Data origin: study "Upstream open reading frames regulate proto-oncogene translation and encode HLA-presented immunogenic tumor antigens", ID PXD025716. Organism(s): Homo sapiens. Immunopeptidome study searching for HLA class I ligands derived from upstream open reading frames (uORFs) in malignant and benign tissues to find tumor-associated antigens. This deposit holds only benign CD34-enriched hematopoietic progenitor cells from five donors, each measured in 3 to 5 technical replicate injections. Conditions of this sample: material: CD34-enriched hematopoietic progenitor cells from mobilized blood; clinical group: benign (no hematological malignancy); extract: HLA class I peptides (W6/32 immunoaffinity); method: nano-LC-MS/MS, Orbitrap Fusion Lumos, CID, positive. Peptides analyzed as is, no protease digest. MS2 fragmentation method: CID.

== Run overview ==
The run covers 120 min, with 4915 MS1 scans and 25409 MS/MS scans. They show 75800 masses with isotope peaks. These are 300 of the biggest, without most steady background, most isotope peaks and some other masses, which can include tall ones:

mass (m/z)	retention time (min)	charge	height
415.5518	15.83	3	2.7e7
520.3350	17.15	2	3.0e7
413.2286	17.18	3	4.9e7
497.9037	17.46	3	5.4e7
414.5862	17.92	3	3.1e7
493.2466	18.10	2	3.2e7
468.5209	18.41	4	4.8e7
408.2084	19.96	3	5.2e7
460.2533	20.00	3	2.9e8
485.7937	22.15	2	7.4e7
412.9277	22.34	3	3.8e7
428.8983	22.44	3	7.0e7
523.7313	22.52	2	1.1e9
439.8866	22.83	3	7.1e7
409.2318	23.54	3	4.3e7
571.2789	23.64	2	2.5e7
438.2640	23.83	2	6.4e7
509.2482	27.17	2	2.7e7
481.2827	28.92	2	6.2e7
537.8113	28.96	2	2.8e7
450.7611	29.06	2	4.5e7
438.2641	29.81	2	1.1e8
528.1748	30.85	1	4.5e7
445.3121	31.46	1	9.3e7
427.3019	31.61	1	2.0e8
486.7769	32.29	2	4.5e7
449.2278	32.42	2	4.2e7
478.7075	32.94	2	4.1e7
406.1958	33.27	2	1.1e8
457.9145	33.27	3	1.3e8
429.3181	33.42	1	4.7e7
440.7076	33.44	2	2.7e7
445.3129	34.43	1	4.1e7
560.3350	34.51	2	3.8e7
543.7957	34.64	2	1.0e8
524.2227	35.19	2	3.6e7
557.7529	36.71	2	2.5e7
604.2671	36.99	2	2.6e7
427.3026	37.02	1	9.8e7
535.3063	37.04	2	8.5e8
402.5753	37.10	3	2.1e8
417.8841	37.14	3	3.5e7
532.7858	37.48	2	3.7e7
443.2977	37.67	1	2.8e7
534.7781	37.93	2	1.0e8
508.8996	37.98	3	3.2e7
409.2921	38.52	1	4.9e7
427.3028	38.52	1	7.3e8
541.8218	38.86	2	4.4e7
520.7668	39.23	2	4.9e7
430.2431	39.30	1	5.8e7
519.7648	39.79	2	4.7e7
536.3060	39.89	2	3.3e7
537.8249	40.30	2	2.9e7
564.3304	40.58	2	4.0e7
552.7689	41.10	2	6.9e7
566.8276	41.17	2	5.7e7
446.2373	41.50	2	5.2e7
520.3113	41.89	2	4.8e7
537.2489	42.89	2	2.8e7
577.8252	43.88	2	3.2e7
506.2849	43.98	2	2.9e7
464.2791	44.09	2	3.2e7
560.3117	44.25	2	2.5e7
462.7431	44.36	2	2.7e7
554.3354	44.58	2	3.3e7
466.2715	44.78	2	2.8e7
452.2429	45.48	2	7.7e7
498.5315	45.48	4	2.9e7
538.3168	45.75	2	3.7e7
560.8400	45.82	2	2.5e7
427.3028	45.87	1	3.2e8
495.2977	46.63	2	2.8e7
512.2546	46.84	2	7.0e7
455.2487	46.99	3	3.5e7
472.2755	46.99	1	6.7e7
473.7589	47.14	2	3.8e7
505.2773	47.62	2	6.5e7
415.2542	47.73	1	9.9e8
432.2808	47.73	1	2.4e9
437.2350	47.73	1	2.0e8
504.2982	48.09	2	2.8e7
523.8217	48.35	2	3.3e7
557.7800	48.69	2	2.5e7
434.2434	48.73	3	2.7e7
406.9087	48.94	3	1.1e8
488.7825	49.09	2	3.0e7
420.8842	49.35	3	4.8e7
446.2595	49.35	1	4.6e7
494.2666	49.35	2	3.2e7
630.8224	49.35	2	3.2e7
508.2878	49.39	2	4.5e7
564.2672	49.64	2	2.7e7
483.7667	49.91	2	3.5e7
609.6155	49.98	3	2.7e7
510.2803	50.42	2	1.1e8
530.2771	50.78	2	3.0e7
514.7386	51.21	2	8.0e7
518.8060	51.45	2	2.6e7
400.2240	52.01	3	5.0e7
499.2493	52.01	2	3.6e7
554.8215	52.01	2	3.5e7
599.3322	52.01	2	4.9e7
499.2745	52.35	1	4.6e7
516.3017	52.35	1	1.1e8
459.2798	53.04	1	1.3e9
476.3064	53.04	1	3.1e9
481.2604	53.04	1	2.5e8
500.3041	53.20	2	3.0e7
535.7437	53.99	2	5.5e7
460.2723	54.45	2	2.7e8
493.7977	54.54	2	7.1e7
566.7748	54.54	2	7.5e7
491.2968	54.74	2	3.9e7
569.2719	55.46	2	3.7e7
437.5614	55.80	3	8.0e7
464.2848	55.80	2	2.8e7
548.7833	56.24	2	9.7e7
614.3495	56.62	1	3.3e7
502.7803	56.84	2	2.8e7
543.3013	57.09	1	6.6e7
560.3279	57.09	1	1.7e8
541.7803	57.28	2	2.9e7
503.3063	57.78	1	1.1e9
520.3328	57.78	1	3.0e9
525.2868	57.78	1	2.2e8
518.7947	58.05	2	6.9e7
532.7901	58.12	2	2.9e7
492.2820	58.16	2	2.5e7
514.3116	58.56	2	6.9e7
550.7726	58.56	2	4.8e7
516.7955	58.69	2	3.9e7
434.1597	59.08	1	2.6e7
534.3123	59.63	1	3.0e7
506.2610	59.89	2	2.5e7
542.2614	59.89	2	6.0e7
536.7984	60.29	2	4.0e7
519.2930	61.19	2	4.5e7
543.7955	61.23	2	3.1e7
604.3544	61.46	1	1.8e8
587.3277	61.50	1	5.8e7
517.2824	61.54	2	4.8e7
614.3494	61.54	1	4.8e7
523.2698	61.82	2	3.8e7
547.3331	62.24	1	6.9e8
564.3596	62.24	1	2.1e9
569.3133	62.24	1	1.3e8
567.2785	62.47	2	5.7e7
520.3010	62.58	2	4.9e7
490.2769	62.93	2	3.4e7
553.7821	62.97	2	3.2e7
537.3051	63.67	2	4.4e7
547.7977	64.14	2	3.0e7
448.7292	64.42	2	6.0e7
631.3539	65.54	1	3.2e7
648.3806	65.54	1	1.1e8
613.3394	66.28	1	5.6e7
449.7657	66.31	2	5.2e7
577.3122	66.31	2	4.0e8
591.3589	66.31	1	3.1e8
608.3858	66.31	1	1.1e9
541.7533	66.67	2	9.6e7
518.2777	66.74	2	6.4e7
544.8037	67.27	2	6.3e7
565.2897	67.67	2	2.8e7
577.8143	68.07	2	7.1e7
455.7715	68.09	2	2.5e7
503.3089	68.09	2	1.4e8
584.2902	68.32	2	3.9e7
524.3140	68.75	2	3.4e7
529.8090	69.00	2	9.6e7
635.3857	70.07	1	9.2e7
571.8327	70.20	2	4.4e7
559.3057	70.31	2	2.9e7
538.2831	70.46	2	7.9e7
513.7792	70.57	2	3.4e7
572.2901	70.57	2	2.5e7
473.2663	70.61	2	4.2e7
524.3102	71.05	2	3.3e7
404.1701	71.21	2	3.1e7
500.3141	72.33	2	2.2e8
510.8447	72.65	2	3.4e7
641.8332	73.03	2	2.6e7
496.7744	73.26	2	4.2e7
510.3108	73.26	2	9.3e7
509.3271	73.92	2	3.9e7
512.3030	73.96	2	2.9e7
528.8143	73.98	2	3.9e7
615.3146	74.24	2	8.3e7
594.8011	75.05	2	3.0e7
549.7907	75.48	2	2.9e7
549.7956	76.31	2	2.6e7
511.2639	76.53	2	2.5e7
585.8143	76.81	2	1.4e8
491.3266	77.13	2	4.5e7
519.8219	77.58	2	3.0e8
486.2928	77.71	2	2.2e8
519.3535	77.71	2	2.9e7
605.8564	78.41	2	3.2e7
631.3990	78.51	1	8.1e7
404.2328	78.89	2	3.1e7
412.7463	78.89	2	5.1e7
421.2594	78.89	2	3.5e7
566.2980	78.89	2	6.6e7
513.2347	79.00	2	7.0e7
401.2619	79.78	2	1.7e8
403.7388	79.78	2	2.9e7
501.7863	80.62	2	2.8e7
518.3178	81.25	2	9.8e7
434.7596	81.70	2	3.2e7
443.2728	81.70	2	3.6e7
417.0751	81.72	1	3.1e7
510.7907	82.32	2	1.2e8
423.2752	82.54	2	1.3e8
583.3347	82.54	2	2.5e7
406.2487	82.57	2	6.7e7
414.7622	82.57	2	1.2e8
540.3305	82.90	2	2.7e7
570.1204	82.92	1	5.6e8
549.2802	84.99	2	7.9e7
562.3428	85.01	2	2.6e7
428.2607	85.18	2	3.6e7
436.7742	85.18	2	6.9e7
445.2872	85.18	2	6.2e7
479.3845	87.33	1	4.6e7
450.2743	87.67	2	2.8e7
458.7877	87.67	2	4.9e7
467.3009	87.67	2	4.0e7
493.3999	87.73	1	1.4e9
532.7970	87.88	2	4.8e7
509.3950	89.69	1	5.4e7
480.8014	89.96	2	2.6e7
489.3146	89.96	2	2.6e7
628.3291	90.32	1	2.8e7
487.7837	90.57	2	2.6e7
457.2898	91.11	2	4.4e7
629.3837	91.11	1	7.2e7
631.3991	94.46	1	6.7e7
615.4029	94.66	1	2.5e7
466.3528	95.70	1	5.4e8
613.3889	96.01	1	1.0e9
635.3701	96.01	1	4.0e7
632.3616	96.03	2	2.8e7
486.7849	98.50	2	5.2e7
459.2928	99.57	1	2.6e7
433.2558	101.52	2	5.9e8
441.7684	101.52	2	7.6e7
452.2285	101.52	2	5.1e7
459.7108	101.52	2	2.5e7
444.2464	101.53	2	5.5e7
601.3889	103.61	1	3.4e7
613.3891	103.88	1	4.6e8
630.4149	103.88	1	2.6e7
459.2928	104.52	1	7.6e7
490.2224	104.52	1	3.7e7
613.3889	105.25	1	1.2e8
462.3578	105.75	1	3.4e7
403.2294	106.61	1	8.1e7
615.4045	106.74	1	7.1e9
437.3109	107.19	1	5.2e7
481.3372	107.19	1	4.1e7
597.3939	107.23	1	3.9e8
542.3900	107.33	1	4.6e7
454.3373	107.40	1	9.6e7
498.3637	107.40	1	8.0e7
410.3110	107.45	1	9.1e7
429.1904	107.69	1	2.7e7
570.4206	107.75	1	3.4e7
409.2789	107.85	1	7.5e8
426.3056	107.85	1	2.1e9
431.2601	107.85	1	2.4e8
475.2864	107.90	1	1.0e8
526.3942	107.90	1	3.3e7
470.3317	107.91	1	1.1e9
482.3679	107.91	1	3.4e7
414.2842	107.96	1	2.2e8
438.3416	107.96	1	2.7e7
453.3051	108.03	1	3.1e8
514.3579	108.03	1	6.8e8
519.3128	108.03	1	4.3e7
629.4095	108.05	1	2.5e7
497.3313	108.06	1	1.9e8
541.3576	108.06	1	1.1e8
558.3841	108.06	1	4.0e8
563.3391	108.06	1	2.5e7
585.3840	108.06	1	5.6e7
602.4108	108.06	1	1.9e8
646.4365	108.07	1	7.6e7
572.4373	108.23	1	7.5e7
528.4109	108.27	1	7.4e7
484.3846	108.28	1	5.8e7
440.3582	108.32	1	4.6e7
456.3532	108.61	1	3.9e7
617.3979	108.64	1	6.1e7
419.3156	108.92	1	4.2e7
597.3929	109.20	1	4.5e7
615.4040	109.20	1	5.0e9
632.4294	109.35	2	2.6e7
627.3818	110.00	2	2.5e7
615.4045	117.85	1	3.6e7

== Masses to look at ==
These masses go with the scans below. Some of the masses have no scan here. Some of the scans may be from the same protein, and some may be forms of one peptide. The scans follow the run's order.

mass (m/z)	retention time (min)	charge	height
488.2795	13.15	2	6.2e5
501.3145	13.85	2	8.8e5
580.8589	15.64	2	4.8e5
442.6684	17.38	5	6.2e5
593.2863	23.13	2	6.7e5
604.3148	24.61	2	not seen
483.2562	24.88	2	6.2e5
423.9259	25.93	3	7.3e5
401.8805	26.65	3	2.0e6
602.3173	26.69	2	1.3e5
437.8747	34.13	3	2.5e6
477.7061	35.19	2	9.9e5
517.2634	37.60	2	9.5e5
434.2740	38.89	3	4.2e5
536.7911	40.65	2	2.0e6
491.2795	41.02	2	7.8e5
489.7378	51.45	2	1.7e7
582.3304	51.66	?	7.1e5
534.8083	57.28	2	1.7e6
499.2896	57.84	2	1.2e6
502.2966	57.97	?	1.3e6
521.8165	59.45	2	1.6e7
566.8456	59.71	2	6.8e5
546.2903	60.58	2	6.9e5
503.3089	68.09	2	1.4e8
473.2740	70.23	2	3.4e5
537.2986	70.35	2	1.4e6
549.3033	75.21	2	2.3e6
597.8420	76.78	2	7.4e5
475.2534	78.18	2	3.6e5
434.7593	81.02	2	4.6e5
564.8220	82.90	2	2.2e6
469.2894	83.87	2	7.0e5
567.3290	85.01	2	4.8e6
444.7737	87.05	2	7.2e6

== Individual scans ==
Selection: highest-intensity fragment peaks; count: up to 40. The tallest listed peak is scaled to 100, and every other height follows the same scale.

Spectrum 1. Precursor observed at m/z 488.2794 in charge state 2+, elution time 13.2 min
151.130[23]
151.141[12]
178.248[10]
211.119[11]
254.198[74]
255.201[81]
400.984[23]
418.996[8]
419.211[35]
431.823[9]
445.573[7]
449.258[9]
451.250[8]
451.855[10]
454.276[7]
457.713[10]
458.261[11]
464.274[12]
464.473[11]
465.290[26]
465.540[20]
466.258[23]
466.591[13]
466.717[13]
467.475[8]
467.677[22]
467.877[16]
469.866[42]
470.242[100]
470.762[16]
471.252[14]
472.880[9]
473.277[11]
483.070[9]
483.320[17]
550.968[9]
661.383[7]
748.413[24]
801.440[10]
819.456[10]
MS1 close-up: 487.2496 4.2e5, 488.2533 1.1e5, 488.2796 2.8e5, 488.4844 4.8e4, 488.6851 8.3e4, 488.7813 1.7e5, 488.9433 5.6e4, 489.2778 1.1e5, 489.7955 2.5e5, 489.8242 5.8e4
Plausible peptides:
  ARSGMKIGR (very likely)
Fragment assignments:
mz,ion
211.119,b2-NH3
661.383,y6
748.413,y7
801.440,b8

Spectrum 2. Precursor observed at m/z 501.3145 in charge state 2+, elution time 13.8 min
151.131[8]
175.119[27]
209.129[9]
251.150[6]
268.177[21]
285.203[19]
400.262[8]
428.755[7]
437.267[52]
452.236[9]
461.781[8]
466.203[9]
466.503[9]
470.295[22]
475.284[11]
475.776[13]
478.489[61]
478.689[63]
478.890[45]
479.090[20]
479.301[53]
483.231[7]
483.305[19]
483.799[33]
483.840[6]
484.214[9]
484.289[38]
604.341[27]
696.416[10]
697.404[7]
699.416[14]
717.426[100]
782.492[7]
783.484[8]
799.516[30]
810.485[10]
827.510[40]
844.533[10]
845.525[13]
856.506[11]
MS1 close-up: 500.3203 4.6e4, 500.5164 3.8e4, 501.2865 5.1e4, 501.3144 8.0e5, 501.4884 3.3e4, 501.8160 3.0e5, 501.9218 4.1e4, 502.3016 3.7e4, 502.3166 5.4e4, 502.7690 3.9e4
Plausible peptides:
  KRLGTGTLR (near certain)
Fragment assignments:
mz,ion
175.119,y1
268.177,b2-NH3
285.203,b2
428.755,y8-NH3++
437.267,y8++
604.341,y6
696.416,b7-H2O
697.404,b7-NH3
699.416,y7-H2O
717.426,y7
799.516,a8
810.485,b8-NH3
827.510,b8
856.506,y8-NH3

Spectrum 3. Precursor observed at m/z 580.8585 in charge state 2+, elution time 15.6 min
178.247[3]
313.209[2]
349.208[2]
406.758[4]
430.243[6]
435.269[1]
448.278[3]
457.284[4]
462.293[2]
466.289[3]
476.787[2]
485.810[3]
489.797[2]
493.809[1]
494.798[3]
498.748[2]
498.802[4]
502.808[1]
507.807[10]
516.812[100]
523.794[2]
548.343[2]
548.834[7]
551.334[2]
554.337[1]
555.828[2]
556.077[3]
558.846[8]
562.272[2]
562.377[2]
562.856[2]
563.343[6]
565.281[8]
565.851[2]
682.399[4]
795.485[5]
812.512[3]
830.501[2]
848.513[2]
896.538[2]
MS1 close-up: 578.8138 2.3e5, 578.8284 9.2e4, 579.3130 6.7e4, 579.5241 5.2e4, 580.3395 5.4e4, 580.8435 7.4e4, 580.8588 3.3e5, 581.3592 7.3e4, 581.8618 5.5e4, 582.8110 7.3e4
Plausible peptides:
  RRSSLVITTK (near certain)
Fragment assignments:
mz,ion
313.209,b2
349.208,y3
406.758,b7++
448.278,b8-H2O++
457.284,b8++
462.293,y4
493.809,y9-H2O++
498.802,b9-H2O++
502.808,y9++
507.807,b9++
682.399,b6-NH3
795.485,b7-NH3
812.512,b7
830.501,y8-H2O
848.513,y8
896.538,b8-NH3

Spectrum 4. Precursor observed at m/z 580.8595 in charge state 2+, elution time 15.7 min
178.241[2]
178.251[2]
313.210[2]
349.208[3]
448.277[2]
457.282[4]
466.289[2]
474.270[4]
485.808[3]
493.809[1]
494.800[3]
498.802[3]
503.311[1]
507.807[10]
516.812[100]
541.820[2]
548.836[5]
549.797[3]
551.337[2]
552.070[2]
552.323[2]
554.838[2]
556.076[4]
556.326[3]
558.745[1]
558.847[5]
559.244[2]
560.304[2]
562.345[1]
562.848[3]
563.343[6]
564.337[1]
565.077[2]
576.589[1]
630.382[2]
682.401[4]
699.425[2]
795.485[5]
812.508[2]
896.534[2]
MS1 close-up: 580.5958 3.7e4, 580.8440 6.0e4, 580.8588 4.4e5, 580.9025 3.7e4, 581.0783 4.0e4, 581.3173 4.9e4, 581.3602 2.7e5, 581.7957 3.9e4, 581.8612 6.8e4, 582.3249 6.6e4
The same precursor as scan 3 and at about the same time. Recurring here: that scan's b2, b7, b8++, b9++ and y3.
Plausible peptides:
  RRSSLVITTK (near certain)
Fragment assignments:
mz,ion
313.210,b2
349.208,y3
448.277,b8-H2O++
457.282,b8++
498.802,b9-H2O++
507.807,b9++
682.401,b6-NH3
699.425,b6
795.485,b7-NH3
812.508,b7
896.534,b8-NH3

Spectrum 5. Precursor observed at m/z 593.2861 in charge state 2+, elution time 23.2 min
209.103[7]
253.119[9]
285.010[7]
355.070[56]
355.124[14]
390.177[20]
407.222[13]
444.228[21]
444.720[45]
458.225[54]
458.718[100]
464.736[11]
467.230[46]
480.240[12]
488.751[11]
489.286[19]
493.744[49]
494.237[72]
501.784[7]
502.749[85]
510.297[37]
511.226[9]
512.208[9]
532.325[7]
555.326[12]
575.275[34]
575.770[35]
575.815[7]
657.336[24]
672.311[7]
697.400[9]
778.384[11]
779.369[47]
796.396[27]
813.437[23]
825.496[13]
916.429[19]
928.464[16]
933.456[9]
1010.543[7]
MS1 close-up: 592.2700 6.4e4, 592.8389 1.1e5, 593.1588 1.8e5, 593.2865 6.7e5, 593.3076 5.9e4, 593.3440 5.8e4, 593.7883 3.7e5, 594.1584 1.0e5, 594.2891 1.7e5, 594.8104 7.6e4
Plausible peptides:
  QEDRPGLHAY (near certain)
Fragment assignments:
mz,ion
209.103,HA internal
253.119,y2
355.124,b3-H2O
390.177,y3
407.222,y7++
458.225,b8-H2O++
458.718,b8-NH3++
464.736,y8++
467.230,b8++
493.744,b9-H2O++
494.237,b9-NH3++
502.749,b9++
511.226,b4-H2O
512.208,b4-NH3
657.336,y6
778.384,b7-H2O
779.369,b7-NH3
796.396,b7
813.437,y7
916.429,b8-NH3
928.464,y8
933.456,b8

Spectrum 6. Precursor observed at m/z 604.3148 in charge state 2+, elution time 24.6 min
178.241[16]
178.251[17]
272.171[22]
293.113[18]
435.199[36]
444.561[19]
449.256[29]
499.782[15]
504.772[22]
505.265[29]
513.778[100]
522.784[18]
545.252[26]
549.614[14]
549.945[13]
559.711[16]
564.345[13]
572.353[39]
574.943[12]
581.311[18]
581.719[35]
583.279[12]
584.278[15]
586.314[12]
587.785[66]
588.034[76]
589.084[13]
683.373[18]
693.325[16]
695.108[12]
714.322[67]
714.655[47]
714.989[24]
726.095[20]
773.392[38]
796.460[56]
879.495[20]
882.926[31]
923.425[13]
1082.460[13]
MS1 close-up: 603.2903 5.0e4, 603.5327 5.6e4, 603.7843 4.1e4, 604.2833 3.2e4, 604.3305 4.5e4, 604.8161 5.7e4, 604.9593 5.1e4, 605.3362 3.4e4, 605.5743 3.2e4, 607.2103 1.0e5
Plausible peptides:
  KRHNFLTEY (near certain)
Fragment assignments:
mz,ion
293.113,y2-H2O
449.256,b7++
504.772,b8-H2O++
505.265,b8-NH3++
513.778,b8++
683.373,b5
796.460,b6
879.495,b7-H2O
923.425,y7

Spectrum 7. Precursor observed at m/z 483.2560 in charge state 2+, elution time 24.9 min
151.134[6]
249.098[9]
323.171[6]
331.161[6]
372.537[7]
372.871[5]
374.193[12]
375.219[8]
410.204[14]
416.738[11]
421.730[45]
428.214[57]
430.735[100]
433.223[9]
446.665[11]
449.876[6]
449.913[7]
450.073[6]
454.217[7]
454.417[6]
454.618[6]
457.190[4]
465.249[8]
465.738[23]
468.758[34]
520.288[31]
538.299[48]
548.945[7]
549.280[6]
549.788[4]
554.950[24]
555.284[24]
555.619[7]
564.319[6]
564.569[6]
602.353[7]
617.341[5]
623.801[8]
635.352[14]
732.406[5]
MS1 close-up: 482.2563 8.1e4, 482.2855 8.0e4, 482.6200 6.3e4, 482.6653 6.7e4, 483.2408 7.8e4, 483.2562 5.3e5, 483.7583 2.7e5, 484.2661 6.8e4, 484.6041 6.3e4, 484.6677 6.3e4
Plausible peptides:
  PAGIQAPPQS (likely)
  SLHSLPPQS (long shot)
Fragment assignments for the leading candidate:
mz,ion
323.171,PPQ internal
331.161,y3
410.204,y4-H2O
428.214,y4
520.288,b6-H2O
538.299,b6
617.341,b7-H2O
635.352,b7
732.406,b8

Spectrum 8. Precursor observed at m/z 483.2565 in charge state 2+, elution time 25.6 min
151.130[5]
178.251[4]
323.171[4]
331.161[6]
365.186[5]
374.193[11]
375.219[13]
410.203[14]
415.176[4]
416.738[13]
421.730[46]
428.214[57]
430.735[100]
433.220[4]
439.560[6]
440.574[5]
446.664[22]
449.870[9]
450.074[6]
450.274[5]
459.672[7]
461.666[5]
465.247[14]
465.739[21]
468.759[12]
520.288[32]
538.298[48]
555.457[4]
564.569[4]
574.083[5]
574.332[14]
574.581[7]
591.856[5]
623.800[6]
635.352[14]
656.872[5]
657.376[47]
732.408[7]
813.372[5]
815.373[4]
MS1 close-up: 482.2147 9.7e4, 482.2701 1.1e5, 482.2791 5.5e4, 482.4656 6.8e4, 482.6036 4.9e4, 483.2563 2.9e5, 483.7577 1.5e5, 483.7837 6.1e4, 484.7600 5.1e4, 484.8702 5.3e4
Plausible peptides:
  PAGIQAPPQS (likely)
  SLHSLPPQS (long shot)
Fragment assignments for the leading candidate:
mz,ion
323.171,PPQ internal
331.161,y3
410.203,y4-H2O
428.214,y4
520.288,b6-H2O
538.298,b6
635.352,b7
732.408,b8

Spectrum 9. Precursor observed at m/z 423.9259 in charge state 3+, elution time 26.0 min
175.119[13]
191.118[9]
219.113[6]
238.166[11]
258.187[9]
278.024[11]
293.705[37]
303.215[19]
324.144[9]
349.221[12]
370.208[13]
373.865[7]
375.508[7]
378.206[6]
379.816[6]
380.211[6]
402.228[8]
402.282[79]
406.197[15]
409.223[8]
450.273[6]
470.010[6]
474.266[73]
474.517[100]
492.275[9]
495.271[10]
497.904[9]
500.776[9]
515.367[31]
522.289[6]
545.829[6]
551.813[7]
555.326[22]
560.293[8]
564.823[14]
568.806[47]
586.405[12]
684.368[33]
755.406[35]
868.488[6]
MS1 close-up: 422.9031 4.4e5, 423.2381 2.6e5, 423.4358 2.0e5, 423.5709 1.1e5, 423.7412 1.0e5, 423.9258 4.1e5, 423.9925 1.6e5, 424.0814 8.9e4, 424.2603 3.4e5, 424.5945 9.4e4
Plausible peptides:
  VRIGEEAIVKR (near certain)
Fragment assignments:
mz,ion
175.119,y1
238.166,b2-H2O
258.187,y4++
293.705,y5++
303.215,y2
349.221,y6-H2O++
378.206,b7++
402.282,y3
515.367,y4
555.326,b5
586.405,y5
684.368,b6
755.406,b7
868.488,b8

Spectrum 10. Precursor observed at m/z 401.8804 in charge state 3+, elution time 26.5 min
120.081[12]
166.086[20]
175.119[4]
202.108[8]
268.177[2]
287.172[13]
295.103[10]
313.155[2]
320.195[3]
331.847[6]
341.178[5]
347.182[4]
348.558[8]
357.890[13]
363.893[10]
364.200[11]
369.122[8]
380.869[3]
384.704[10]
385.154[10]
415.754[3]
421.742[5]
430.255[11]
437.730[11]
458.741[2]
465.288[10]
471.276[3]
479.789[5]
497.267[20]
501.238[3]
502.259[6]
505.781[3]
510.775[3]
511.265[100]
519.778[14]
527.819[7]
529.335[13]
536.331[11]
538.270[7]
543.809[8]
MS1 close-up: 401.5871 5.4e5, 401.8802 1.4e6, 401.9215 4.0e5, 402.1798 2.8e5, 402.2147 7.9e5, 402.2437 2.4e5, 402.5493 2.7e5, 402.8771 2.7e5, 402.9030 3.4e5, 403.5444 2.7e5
Plausible peptides:
  KRYSERAFF (very likely)
Fragment assignments:
mz,ion
120.081,Imm-F
166.086,y1
268.177,b2-NH3
313.155,y2
430.255,b3-H2O
437.730,b7-NH3++
510.775,b8-H2O++
511.265,b8-NH3++
519.778,b8++
538.270,y8++

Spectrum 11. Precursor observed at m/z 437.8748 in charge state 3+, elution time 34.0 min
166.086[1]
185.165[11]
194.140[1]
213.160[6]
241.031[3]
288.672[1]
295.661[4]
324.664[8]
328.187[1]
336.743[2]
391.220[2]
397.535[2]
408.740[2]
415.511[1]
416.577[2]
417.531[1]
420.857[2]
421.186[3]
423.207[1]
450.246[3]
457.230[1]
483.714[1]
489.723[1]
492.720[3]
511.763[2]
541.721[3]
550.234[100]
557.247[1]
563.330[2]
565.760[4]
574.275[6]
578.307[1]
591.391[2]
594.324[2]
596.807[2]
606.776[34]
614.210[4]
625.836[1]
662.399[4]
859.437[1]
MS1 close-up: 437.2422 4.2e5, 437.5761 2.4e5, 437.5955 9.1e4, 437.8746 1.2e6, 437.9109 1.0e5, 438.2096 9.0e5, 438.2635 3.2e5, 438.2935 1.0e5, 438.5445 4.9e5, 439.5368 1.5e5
Plausible peptides: no reliable match

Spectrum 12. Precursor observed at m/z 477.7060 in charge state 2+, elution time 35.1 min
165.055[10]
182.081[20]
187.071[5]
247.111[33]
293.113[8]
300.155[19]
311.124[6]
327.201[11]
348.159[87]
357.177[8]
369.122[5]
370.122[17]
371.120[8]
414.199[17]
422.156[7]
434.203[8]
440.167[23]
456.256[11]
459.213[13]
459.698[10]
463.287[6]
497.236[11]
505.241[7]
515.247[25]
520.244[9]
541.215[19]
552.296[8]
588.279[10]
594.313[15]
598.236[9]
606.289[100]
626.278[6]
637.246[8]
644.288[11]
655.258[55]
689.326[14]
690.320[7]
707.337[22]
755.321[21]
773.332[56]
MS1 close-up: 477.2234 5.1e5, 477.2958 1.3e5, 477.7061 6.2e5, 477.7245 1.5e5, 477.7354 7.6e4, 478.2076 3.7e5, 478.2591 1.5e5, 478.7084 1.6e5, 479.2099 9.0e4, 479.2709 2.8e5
Plausible peptides:
  GEIGGTEEY (near certain)
Fragment assignments:
mz,ion
182.081,y1
187.071,b2
293.113,y2-H2O
300.155,b3
311.124,y2
357.177,b4
414.199,b5
422.156,y3-H2O
440.167,y3
497.236,b6-H2O
515.247,b6
541.215,y4
598.236,y5
626.278,b7-H2O
637.246,y6-H2O
644.288,b7
655.258,y6
755.321,b8-H2O
773.332,b8
Apparently also in the isolation window: YAAQATTPM, 2+, precursor 477.22. Ions: y2 247.111, y3 348.159, b4 434.203, b5 505.241, y5 520.244, b6 606.289, b7 707.337

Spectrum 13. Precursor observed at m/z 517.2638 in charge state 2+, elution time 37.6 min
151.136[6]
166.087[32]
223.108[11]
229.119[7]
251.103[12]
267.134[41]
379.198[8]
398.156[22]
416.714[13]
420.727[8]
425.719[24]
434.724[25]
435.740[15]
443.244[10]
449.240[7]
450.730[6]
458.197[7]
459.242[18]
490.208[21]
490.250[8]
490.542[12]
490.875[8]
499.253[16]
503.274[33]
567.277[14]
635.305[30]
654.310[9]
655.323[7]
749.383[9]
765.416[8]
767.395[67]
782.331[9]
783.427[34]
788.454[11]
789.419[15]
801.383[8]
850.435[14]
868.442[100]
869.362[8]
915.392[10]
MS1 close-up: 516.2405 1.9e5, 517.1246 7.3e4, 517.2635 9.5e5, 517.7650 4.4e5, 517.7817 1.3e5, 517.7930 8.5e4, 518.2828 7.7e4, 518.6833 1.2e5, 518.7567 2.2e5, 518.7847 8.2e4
Plausible peptides:
  YSKSTSLTF (near certain)
Fragment assignments:
mz,ion
166.087,y1
223.108,a2
251.103,b2
267.134,y2
379.198,b3
425.719,b8-H2O++
434.724,b8++
449.240,y4-H2O
567.277,b5
654.310,b6
749.383,b7-H2O
765.416,y7-H2O
767.395,b7
783.427,y7
850.435,b8-H2O
868.442,b8

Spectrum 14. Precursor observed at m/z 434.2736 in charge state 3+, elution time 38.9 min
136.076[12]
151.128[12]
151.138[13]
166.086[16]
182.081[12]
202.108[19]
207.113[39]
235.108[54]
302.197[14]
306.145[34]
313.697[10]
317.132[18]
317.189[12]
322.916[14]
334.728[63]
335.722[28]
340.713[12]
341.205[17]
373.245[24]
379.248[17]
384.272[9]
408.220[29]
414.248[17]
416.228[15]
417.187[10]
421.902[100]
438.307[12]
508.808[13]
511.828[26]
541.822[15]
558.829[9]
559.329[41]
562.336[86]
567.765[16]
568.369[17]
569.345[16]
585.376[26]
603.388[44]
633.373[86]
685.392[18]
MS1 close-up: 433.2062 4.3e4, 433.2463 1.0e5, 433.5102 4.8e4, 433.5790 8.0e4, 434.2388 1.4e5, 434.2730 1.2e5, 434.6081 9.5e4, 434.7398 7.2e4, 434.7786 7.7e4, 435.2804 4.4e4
Plausible peptides:
  RVKTNVPVKLF (very likely)
Fragment assignments:
mz,ion
166.086,y1
302.197,y5++
340.713,b6-H2O++
341.205,b6-NH3++
384.272,b3
511.828,b9++
568.369,b10++
603.388,y5

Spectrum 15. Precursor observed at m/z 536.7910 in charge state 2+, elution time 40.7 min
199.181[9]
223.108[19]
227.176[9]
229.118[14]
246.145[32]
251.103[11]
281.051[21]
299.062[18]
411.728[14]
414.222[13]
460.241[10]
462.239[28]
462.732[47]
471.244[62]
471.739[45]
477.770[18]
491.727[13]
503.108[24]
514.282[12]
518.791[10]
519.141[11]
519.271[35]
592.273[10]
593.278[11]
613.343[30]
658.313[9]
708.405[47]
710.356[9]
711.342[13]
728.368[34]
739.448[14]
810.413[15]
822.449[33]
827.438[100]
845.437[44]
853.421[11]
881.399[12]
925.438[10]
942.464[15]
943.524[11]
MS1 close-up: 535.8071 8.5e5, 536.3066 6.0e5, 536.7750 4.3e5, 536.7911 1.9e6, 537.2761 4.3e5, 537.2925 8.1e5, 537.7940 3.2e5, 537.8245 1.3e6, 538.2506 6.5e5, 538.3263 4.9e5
Plausible peptides:
  QRTNLDVNL (near certain)
Fragment assignments:
mz,ion
229.118,y2-NH3
246.145,y2
414.222,b7++
460.241,y4
462.239,b8-H2O++
462.732,b8-NH3++
471.244,b8++
613.343,b5
710.356,b6-H2O
711.342,b6-NH3
728.368,b6
810.413,b7-NH3
827.438,b7

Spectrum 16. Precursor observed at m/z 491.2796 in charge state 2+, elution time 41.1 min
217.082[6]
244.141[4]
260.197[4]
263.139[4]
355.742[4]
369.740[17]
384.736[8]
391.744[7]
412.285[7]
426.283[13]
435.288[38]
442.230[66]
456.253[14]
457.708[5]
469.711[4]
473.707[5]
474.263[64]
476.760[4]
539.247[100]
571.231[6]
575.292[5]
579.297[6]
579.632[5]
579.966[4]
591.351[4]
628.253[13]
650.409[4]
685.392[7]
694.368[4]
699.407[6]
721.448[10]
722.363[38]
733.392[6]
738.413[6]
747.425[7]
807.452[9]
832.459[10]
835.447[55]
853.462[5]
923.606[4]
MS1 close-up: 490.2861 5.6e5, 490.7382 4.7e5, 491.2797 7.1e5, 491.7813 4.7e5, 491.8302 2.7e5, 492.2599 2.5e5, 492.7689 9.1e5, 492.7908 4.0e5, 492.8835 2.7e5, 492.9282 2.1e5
Plausible peptides:
  SRFPSFLK (near certain)
Fragment assignments:
mz,ion
244.141,b2
260.197,y2
575.292,b5
591.351,y5
694.368,a6
722.363,b6
738.413,y6
807.452,a7
835.447,b7

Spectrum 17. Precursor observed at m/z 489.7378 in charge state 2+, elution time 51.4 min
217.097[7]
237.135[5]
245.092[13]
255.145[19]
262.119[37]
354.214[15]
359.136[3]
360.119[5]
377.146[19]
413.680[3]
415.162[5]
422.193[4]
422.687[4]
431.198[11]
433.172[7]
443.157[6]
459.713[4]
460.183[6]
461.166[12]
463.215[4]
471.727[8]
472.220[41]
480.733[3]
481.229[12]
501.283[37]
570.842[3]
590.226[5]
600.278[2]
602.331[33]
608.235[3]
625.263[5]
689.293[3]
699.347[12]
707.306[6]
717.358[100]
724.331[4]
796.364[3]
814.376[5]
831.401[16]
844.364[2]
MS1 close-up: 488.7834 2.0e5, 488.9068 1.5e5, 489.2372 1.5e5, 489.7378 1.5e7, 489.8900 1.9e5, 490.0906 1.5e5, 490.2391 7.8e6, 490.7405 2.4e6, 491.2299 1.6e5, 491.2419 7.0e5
Plausible peptides:
  FNDTFVHV (near certain)
Fragment assignments:
mz,ion
237.135,y2-H2O
245.092,b2-NH3
255.145,y2
262.119,b2
354.214,y3
359.136,b3-H2O
360.119,b3-NH3
377.146,b3
422.193,b7-H2O++
422.687,b7-NH3++
431.198,b7++
460.183,b4-H2O
461.166,b4-NH3
480.733,precursor-H2O++
481.229,precursor-NH3++
501.283,y4
602.331,y5
608.235,b5-NH3
625.263,b5
699.347,y6-H2O
707.306,b6-NH3
717.358,y6
724.331,b6
814.376,y7-NH3
831.401,y7
844.364,b7-NH3

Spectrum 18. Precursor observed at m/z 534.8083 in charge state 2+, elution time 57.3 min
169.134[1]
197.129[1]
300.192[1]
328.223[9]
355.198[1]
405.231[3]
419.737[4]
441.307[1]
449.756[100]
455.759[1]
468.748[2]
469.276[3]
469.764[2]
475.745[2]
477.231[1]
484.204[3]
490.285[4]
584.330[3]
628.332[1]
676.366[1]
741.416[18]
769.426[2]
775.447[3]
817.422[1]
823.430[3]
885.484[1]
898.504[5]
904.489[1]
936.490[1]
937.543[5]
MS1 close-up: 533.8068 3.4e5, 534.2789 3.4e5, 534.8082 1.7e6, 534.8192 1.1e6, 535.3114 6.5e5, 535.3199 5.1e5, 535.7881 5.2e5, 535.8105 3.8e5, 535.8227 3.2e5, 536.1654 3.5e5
Plausible peptides:
  GLPEKPFPLA (likely)
Fragment assignments:
mz,ion
300.192,y3
355.198,PEK internal
449.756,y8++
490.285,b9++
769.426,b7
898.504,y8

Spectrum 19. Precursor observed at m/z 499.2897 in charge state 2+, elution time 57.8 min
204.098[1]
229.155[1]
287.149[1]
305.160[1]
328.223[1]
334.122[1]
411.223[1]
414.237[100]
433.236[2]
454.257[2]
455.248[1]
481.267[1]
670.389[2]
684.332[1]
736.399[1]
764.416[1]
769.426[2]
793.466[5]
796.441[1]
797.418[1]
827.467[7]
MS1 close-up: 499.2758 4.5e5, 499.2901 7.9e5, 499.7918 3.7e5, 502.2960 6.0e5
Plausible peptides:
  GLPEKPFPL (very likely)
Fragment assignments:
mz,ion
229.155,y2
414.237,y7++
769.426,b7
827.467,y7

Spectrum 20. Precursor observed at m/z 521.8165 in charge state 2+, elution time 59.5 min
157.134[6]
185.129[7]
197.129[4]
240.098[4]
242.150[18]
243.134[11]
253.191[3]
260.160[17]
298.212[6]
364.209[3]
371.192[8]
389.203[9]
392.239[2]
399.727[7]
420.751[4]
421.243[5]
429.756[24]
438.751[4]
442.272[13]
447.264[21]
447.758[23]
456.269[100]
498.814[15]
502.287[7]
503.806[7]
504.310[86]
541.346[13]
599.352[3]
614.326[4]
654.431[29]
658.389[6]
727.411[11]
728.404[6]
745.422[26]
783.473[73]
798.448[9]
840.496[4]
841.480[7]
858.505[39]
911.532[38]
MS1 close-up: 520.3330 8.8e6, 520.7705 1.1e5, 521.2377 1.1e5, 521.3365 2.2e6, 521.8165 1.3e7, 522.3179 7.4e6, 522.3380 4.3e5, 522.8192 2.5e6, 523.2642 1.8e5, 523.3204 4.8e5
Plausible peptides:
  ALLSRLEQI (near certain)
Fragment assignments:
mz,ion
157.134,a2
185.129,b2
242.150,y2-H2O
243.134,y2-NH3
260.160,y2
298.212,b3
364.209,y6-H2O++
371.192,y3-H2O
389.203,y3
392.239,b7++
420.751,y7-H2O++
421.243,y7-NH3++
429.756,y7++
447.264,b8-H2O++
447.758,b8-NH3++
456.269,b8++
502.287,y4
541.346,b5
654.431,b6
658.389,y5
727.411,y6-H2O
745.422,y6
783.473,b7
840.496,y7-H2O
841.480,y7-NH3
858.505,y7
911.532,b8

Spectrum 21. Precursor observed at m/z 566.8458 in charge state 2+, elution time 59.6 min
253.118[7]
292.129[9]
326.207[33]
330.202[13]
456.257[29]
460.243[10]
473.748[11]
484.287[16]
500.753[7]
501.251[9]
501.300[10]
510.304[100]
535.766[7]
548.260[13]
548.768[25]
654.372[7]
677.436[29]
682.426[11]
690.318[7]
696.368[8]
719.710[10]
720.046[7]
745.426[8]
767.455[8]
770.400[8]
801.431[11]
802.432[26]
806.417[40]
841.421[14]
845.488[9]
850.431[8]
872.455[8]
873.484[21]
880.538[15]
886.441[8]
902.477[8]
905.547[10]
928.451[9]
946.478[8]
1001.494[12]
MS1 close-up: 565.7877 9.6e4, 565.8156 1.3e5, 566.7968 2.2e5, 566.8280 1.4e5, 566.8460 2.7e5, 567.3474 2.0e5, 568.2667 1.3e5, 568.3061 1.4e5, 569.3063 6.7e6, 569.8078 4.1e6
Plausible peptides:
  ARLDLLYRL (near certain)
Fragment assignments:
mz,ion
456.257,b4
501.300,b8++
677.436,y5
682.426,b6
845.488,b7
905.547,y7

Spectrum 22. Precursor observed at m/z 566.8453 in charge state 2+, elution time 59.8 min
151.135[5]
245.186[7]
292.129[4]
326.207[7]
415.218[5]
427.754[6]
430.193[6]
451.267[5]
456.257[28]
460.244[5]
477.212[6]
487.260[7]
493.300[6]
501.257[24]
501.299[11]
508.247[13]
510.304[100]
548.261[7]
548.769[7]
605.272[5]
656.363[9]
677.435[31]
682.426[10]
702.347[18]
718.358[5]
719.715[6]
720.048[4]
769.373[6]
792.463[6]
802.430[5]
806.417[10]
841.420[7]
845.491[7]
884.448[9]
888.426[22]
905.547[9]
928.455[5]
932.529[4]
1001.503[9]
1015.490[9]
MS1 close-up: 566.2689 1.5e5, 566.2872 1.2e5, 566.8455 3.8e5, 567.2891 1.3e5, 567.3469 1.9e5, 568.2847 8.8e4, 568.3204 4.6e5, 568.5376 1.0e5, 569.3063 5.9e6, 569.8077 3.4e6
The same precursor as scan 21 and at about the same time. Shared peaks include scan 21's b4, b6, b7, b8++, y5 and y7.
Plausible peptides:
  ARLDLLYRL (near certain)
Fragment assignments:
mz,ion
451.267,y3
456.257,b4
501.299,b8++
677.435,y5
682.426,b6
792.463,y6
845.491,b7
905.547,y7

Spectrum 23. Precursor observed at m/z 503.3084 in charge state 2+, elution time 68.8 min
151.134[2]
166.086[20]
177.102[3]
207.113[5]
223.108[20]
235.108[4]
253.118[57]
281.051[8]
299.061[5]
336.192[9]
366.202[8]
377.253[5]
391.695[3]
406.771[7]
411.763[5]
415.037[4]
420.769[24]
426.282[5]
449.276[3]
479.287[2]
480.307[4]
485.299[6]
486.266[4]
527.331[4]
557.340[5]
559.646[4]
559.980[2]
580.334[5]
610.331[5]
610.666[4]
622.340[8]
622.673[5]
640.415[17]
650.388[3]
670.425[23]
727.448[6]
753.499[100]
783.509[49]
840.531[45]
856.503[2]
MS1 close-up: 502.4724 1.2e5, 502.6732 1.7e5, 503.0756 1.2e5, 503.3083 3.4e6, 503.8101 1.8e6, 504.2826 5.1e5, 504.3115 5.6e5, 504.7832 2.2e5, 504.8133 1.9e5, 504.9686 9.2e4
Plausible peptides:
  GRIVTLISF (very likely)
Fragment assignments:
mz,ion
166.086,y1
235.108,y2-H2O
253.118,y2
366.202,y3
377.253,b7++
411.763,b8-H2O++
420.769,b8++
426.282,b4
479.287,y4
527.331,b5
580.334,y5
640.415,b6
753.499,b7
840.531,b8

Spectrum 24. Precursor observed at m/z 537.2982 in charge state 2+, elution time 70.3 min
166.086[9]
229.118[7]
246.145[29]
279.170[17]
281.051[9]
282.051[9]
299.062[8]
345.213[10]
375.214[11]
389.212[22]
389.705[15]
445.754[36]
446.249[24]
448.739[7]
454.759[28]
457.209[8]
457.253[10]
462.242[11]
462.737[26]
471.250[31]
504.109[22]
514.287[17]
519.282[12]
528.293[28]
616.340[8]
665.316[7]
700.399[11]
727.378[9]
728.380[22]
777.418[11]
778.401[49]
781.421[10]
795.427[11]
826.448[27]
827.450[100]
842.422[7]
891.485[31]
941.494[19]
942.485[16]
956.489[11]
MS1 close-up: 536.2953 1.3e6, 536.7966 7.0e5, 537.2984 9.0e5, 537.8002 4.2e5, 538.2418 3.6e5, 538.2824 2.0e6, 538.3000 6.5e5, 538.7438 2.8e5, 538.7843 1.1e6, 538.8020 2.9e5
Plausible peptides:
  VEVQLPELF (toss-up)
Fragment assignments:
mz,ion
166.086,y1
229.118,b2
279.170,y2
528.293,precursor-H2O++
777.418,b7-H2O
778.401,b7-NH3
795.427,b7
827.450,y7-H2O
891.485,b8-NH3

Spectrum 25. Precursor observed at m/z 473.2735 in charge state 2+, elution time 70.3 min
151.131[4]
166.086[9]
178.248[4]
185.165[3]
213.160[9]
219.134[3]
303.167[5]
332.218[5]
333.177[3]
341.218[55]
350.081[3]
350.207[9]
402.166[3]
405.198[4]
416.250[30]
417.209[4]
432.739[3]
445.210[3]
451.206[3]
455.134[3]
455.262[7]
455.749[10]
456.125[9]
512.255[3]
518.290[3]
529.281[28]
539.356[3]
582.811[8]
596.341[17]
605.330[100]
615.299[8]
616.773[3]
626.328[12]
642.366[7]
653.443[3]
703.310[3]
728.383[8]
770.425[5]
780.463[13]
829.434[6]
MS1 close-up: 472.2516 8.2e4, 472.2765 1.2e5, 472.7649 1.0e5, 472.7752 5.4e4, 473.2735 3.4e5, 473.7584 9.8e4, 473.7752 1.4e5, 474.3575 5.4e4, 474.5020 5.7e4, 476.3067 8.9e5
Plausible peptides:
  VLQPGTALF (near certain)
Fragment assignments:
mz,ion
166.086,y1
185.165,a2
213.160,b2
341.218,b3
350.207,y3
596.341,b6
605.330,y6
780.463,b8

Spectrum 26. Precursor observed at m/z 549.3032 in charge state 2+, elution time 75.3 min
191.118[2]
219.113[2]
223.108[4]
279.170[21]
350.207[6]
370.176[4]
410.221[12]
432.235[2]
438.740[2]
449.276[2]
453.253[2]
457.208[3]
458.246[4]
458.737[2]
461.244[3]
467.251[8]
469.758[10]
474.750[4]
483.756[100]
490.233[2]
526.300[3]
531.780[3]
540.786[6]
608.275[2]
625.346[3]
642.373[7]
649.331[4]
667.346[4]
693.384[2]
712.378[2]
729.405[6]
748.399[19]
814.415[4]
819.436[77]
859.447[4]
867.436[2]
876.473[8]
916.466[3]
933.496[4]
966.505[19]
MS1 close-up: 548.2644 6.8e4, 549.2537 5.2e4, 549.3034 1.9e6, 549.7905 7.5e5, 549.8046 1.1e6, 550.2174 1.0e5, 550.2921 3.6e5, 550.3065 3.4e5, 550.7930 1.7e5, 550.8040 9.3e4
Plausible peptides:
  RLTDYVAFL (near certain)
Fragment assignments:
mz,ion
191.118,AF-CO internal
219.113,AF internal
279.170,y2
350.207,y3
410.221,b7++
449.276,y4
474.750,b8-H2O++
483.756,b8++
540.786,precursor-NH3++
649.331,b5
748.399,b6
819.436,b7
966.505,b8
Apparently also in the isolation window: QRFPLSFGF, 2+, precursor 549.79. Ions: y2 223.108, y3 370.176, b3 432.235, y4 457.208, b5 642.373, y6 667.346, b6 729.405, y7 814.415, b7 876.473, b8 933.496

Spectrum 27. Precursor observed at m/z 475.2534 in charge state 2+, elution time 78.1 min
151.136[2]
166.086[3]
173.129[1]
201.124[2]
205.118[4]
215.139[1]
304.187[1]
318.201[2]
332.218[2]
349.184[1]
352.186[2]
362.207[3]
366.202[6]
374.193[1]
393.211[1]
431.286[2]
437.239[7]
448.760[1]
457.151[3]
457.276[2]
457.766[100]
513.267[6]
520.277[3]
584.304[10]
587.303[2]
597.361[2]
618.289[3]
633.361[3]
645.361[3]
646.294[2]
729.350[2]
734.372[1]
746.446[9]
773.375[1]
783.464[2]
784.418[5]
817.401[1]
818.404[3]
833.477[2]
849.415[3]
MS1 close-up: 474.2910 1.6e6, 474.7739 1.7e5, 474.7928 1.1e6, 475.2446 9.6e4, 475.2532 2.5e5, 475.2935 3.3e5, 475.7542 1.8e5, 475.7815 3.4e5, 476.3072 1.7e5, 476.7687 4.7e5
Plausible peptides:
  GPKETASIF (likely)
  LSTPNALSF (long shot)
Fragment assignments for the leading candidate:
mz,ion
166.086,y1
366.202,y3
437.239,y4
513.267,b5
520.277,y5-H2O
584.304,b6
784.418,b8

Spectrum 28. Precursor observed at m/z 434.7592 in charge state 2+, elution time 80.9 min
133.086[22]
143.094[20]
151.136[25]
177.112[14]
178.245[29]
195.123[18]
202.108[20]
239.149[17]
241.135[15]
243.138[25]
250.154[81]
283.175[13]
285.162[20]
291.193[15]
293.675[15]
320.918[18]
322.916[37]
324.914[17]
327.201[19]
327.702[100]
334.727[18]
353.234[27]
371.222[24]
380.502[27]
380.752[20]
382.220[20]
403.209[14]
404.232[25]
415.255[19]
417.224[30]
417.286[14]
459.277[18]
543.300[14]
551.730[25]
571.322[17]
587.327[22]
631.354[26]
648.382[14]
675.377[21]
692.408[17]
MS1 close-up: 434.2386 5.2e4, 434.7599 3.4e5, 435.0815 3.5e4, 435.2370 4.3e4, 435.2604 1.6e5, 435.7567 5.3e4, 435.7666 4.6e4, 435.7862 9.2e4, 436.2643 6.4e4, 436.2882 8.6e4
Plausible peptides: no peptide assigned

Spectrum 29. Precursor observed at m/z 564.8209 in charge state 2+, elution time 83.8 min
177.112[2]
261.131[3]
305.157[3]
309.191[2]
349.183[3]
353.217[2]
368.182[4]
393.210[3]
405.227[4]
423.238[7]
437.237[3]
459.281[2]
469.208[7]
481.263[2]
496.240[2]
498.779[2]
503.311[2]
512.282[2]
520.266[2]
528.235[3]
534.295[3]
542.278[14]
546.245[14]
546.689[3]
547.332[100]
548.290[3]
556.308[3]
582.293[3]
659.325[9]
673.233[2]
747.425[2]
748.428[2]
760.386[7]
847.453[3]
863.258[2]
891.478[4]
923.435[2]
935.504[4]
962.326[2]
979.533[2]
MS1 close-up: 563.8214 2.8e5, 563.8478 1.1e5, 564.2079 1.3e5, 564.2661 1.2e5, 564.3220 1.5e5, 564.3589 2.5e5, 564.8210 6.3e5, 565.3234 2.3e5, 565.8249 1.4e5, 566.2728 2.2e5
Plausible peptides: unassigned

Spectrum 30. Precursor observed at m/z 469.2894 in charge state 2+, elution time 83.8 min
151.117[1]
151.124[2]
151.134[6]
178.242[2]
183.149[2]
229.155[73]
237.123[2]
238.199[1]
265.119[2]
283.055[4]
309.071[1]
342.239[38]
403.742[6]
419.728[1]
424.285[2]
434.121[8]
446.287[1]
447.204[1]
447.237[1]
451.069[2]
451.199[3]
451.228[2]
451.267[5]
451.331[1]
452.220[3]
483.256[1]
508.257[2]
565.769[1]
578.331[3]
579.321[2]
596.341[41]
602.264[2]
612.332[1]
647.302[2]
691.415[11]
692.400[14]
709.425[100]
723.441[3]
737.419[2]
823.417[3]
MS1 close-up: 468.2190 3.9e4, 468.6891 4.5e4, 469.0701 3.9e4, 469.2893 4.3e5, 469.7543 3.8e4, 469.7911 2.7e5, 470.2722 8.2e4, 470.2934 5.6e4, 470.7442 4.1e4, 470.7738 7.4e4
Plausible peptides:
  TLGPNLLPI (toss-up)
  PGSGLALLPL (long shot)
  QIGPSLLPI (long shot)
Fragment assignments for the leading candidate:
mz,ion
229.155,y2
342.239,y3
483.256,b5
578.331,b6-H2O
596.341,b6
691.415,b7-H2O
692.400,b7-NH3
709.425,b7
723.441,y7

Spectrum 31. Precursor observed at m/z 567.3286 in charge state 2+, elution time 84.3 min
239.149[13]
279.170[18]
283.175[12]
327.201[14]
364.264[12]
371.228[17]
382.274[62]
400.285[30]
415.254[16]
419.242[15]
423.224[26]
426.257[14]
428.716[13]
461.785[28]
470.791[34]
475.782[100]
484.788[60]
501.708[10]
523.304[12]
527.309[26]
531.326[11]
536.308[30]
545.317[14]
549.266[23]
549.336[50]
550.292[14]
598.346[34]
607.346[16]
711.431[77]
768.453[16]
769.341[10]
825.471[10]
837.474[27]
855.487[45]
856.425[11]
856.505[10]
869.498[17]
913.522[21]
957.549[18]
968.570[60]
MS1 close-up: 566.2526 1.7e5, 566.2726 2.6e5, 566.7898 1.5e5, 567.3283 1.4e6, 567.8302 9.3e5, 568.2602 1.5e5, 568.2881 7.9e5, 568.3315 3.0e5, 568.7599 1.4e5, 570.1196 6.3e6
Plausible peptides:
  ARWLALGSLF (near certain)
Fragment assignments:
mz,ion
279.170,y2
371.228,LGSL internal
419.242,b8-H2O++
423.224,y4
475.782,b9-H2O++
484.788,b9++
527.309,b4
536.308,y5
598.346,b5
607.346,y6
711.431,b6
768.453,b7
837.474,b8-H2O
855.487,b8
968.570,b9

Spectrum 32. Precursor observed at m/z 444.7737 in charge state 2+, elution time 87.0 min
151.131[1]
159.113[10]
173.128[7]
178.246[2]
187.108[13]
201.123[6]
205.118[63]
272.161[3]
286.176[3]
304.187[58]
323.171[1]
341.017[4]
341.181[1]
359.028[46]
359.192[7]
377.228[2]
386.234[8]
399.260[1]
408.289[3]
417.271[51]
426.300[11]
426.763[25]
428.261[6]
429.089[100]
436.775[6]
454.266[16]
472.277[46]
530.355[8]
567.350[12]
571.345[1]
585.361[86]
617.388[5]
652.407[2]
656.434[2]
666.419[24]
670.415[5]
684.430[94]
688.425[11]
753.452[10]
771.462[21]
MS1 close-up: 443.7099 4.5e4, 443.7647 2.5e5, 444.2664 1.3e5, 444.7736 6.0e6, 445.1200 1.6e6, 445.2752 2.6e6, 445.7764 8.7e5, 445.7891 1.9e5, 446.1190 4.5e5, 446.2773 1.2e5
Plausible peptides:
  SLASLLVSV (near certain)
Fragment assignments:
mz,ion
173.128,a2
187.108,y2-H2O
201.123,b2
205.118,y2
272.161,b3
286.176,y3-H2O
304.187,y3
341.181,b4-H2O
359.192,b4
399.260,y4-H2O
417.271,y4
454.266,b5-H2O
472.277,b5
530.355,y5
567.350,b6-H2O
585.361,b6
617.388,y6
656.434,a7
666.419,b7-H2O
670.415,y7-H2O
684.430,b7
688.425,y7
753.452,b8-H2O
771.462,b8

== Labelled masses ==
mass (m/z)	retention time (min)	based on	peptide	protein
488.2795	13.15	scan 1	ARSGMKIGR	RPS14
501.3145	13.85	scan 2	KRLGTGTLR	TIPARP
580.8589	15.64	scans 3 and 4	RRSSLVITTK	KCNAB2 (or a close relative)
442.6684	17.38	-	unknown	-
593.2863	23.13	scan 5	QEDRPGLHAY	LSP1
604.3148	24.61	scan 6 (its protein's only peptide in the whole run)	KRHNFLTEY	ZFP14 (rests on one peptide)
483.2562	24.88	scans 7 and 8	PAGIQAPPQS (uncertain)	-
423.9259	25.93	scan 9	VRIGEEAIVKR	ZBTB4
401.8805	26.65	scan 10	KRYSERAFF	ZYG11B
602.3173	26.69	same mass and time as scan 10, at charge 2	KRYSERAFF	ZYG11B
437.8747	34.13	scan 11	unknown	-
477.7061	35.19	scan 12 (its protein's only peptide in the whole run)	GEIGGTEEY	ACLY (rests on one peptide)
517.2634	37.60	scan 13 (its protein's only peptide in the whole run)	YSKSTSLTF	SENP3 (rests on one peptide)
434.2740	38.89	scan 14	RVKTNVPVKLF	RALY
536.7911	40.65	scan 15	QRTNLDVNL	UBR5
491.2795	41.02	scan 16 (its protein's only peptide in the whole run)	SRFPSFLK	RBM42 (rests on one peptide)
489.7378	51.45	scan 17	FNDTFVHV	RPS14
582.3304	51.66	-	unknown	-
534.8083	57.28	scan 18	GLPEKPFPLA (uncertain)	PLCB2, if the peptide is right
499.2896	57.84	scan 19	GLPEKPFPL	PLCB2
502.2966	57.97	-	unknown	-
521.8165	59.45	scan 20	ALLSRLEQI	RALY
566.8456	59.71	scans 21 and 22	ARLDLLYRL	UBR5
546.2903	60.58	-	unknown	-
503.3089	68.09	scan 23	GRIVTLISF	MCL1
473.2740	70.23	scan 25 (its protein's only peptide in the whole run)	VLQPGTALF	RABIF (rests on one peptide)
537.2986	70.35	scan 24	VEVQLPELF (uncertain)	KCNAB2, if the peptide is right
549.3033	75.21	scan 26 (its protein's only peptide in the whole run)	RLTDYVAFL	COPS8 (rests on one peptide)
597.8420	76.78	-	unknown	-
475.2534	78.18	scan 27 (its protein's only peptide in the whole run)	GPKETASIF (uncertain)	AQP10, if the peptide is right (rests on one peptide)
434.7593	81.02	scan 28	unknown	-
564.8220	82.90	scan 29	unknown	-
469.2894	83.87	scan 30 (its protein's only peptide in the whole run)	TLGPNLLPI (uncertain)	C1R, if the peptide is right (rests on one peptide)
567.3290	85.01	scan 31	ARWLALGSLF	ENDOD1
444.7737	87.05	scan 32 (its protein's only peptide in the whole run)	SLASLLVSV	EXOSC7 (rests on one peptide)

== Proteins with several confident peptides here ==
- Scans 1 and 17: 2 peptides of Small ribosomal subunit protein uS11 (RPS14, P62263). These scans cover residues 37-44 and 120-128 of its 151 residues.
- Scans 14 and 20: 2 peptides of RNA-binding protein Raly (RALY, Q9UKM9). These scans cover residues 157-167 and 203-211 of its 306 residues.
- Scans 15, 21 and 22: 2 peptides of E3 ubiquitin-protein ligase UBR5 (UBR5, O95071). These scans cover residues 210-218 and 1250-1258 of its 2799 residues.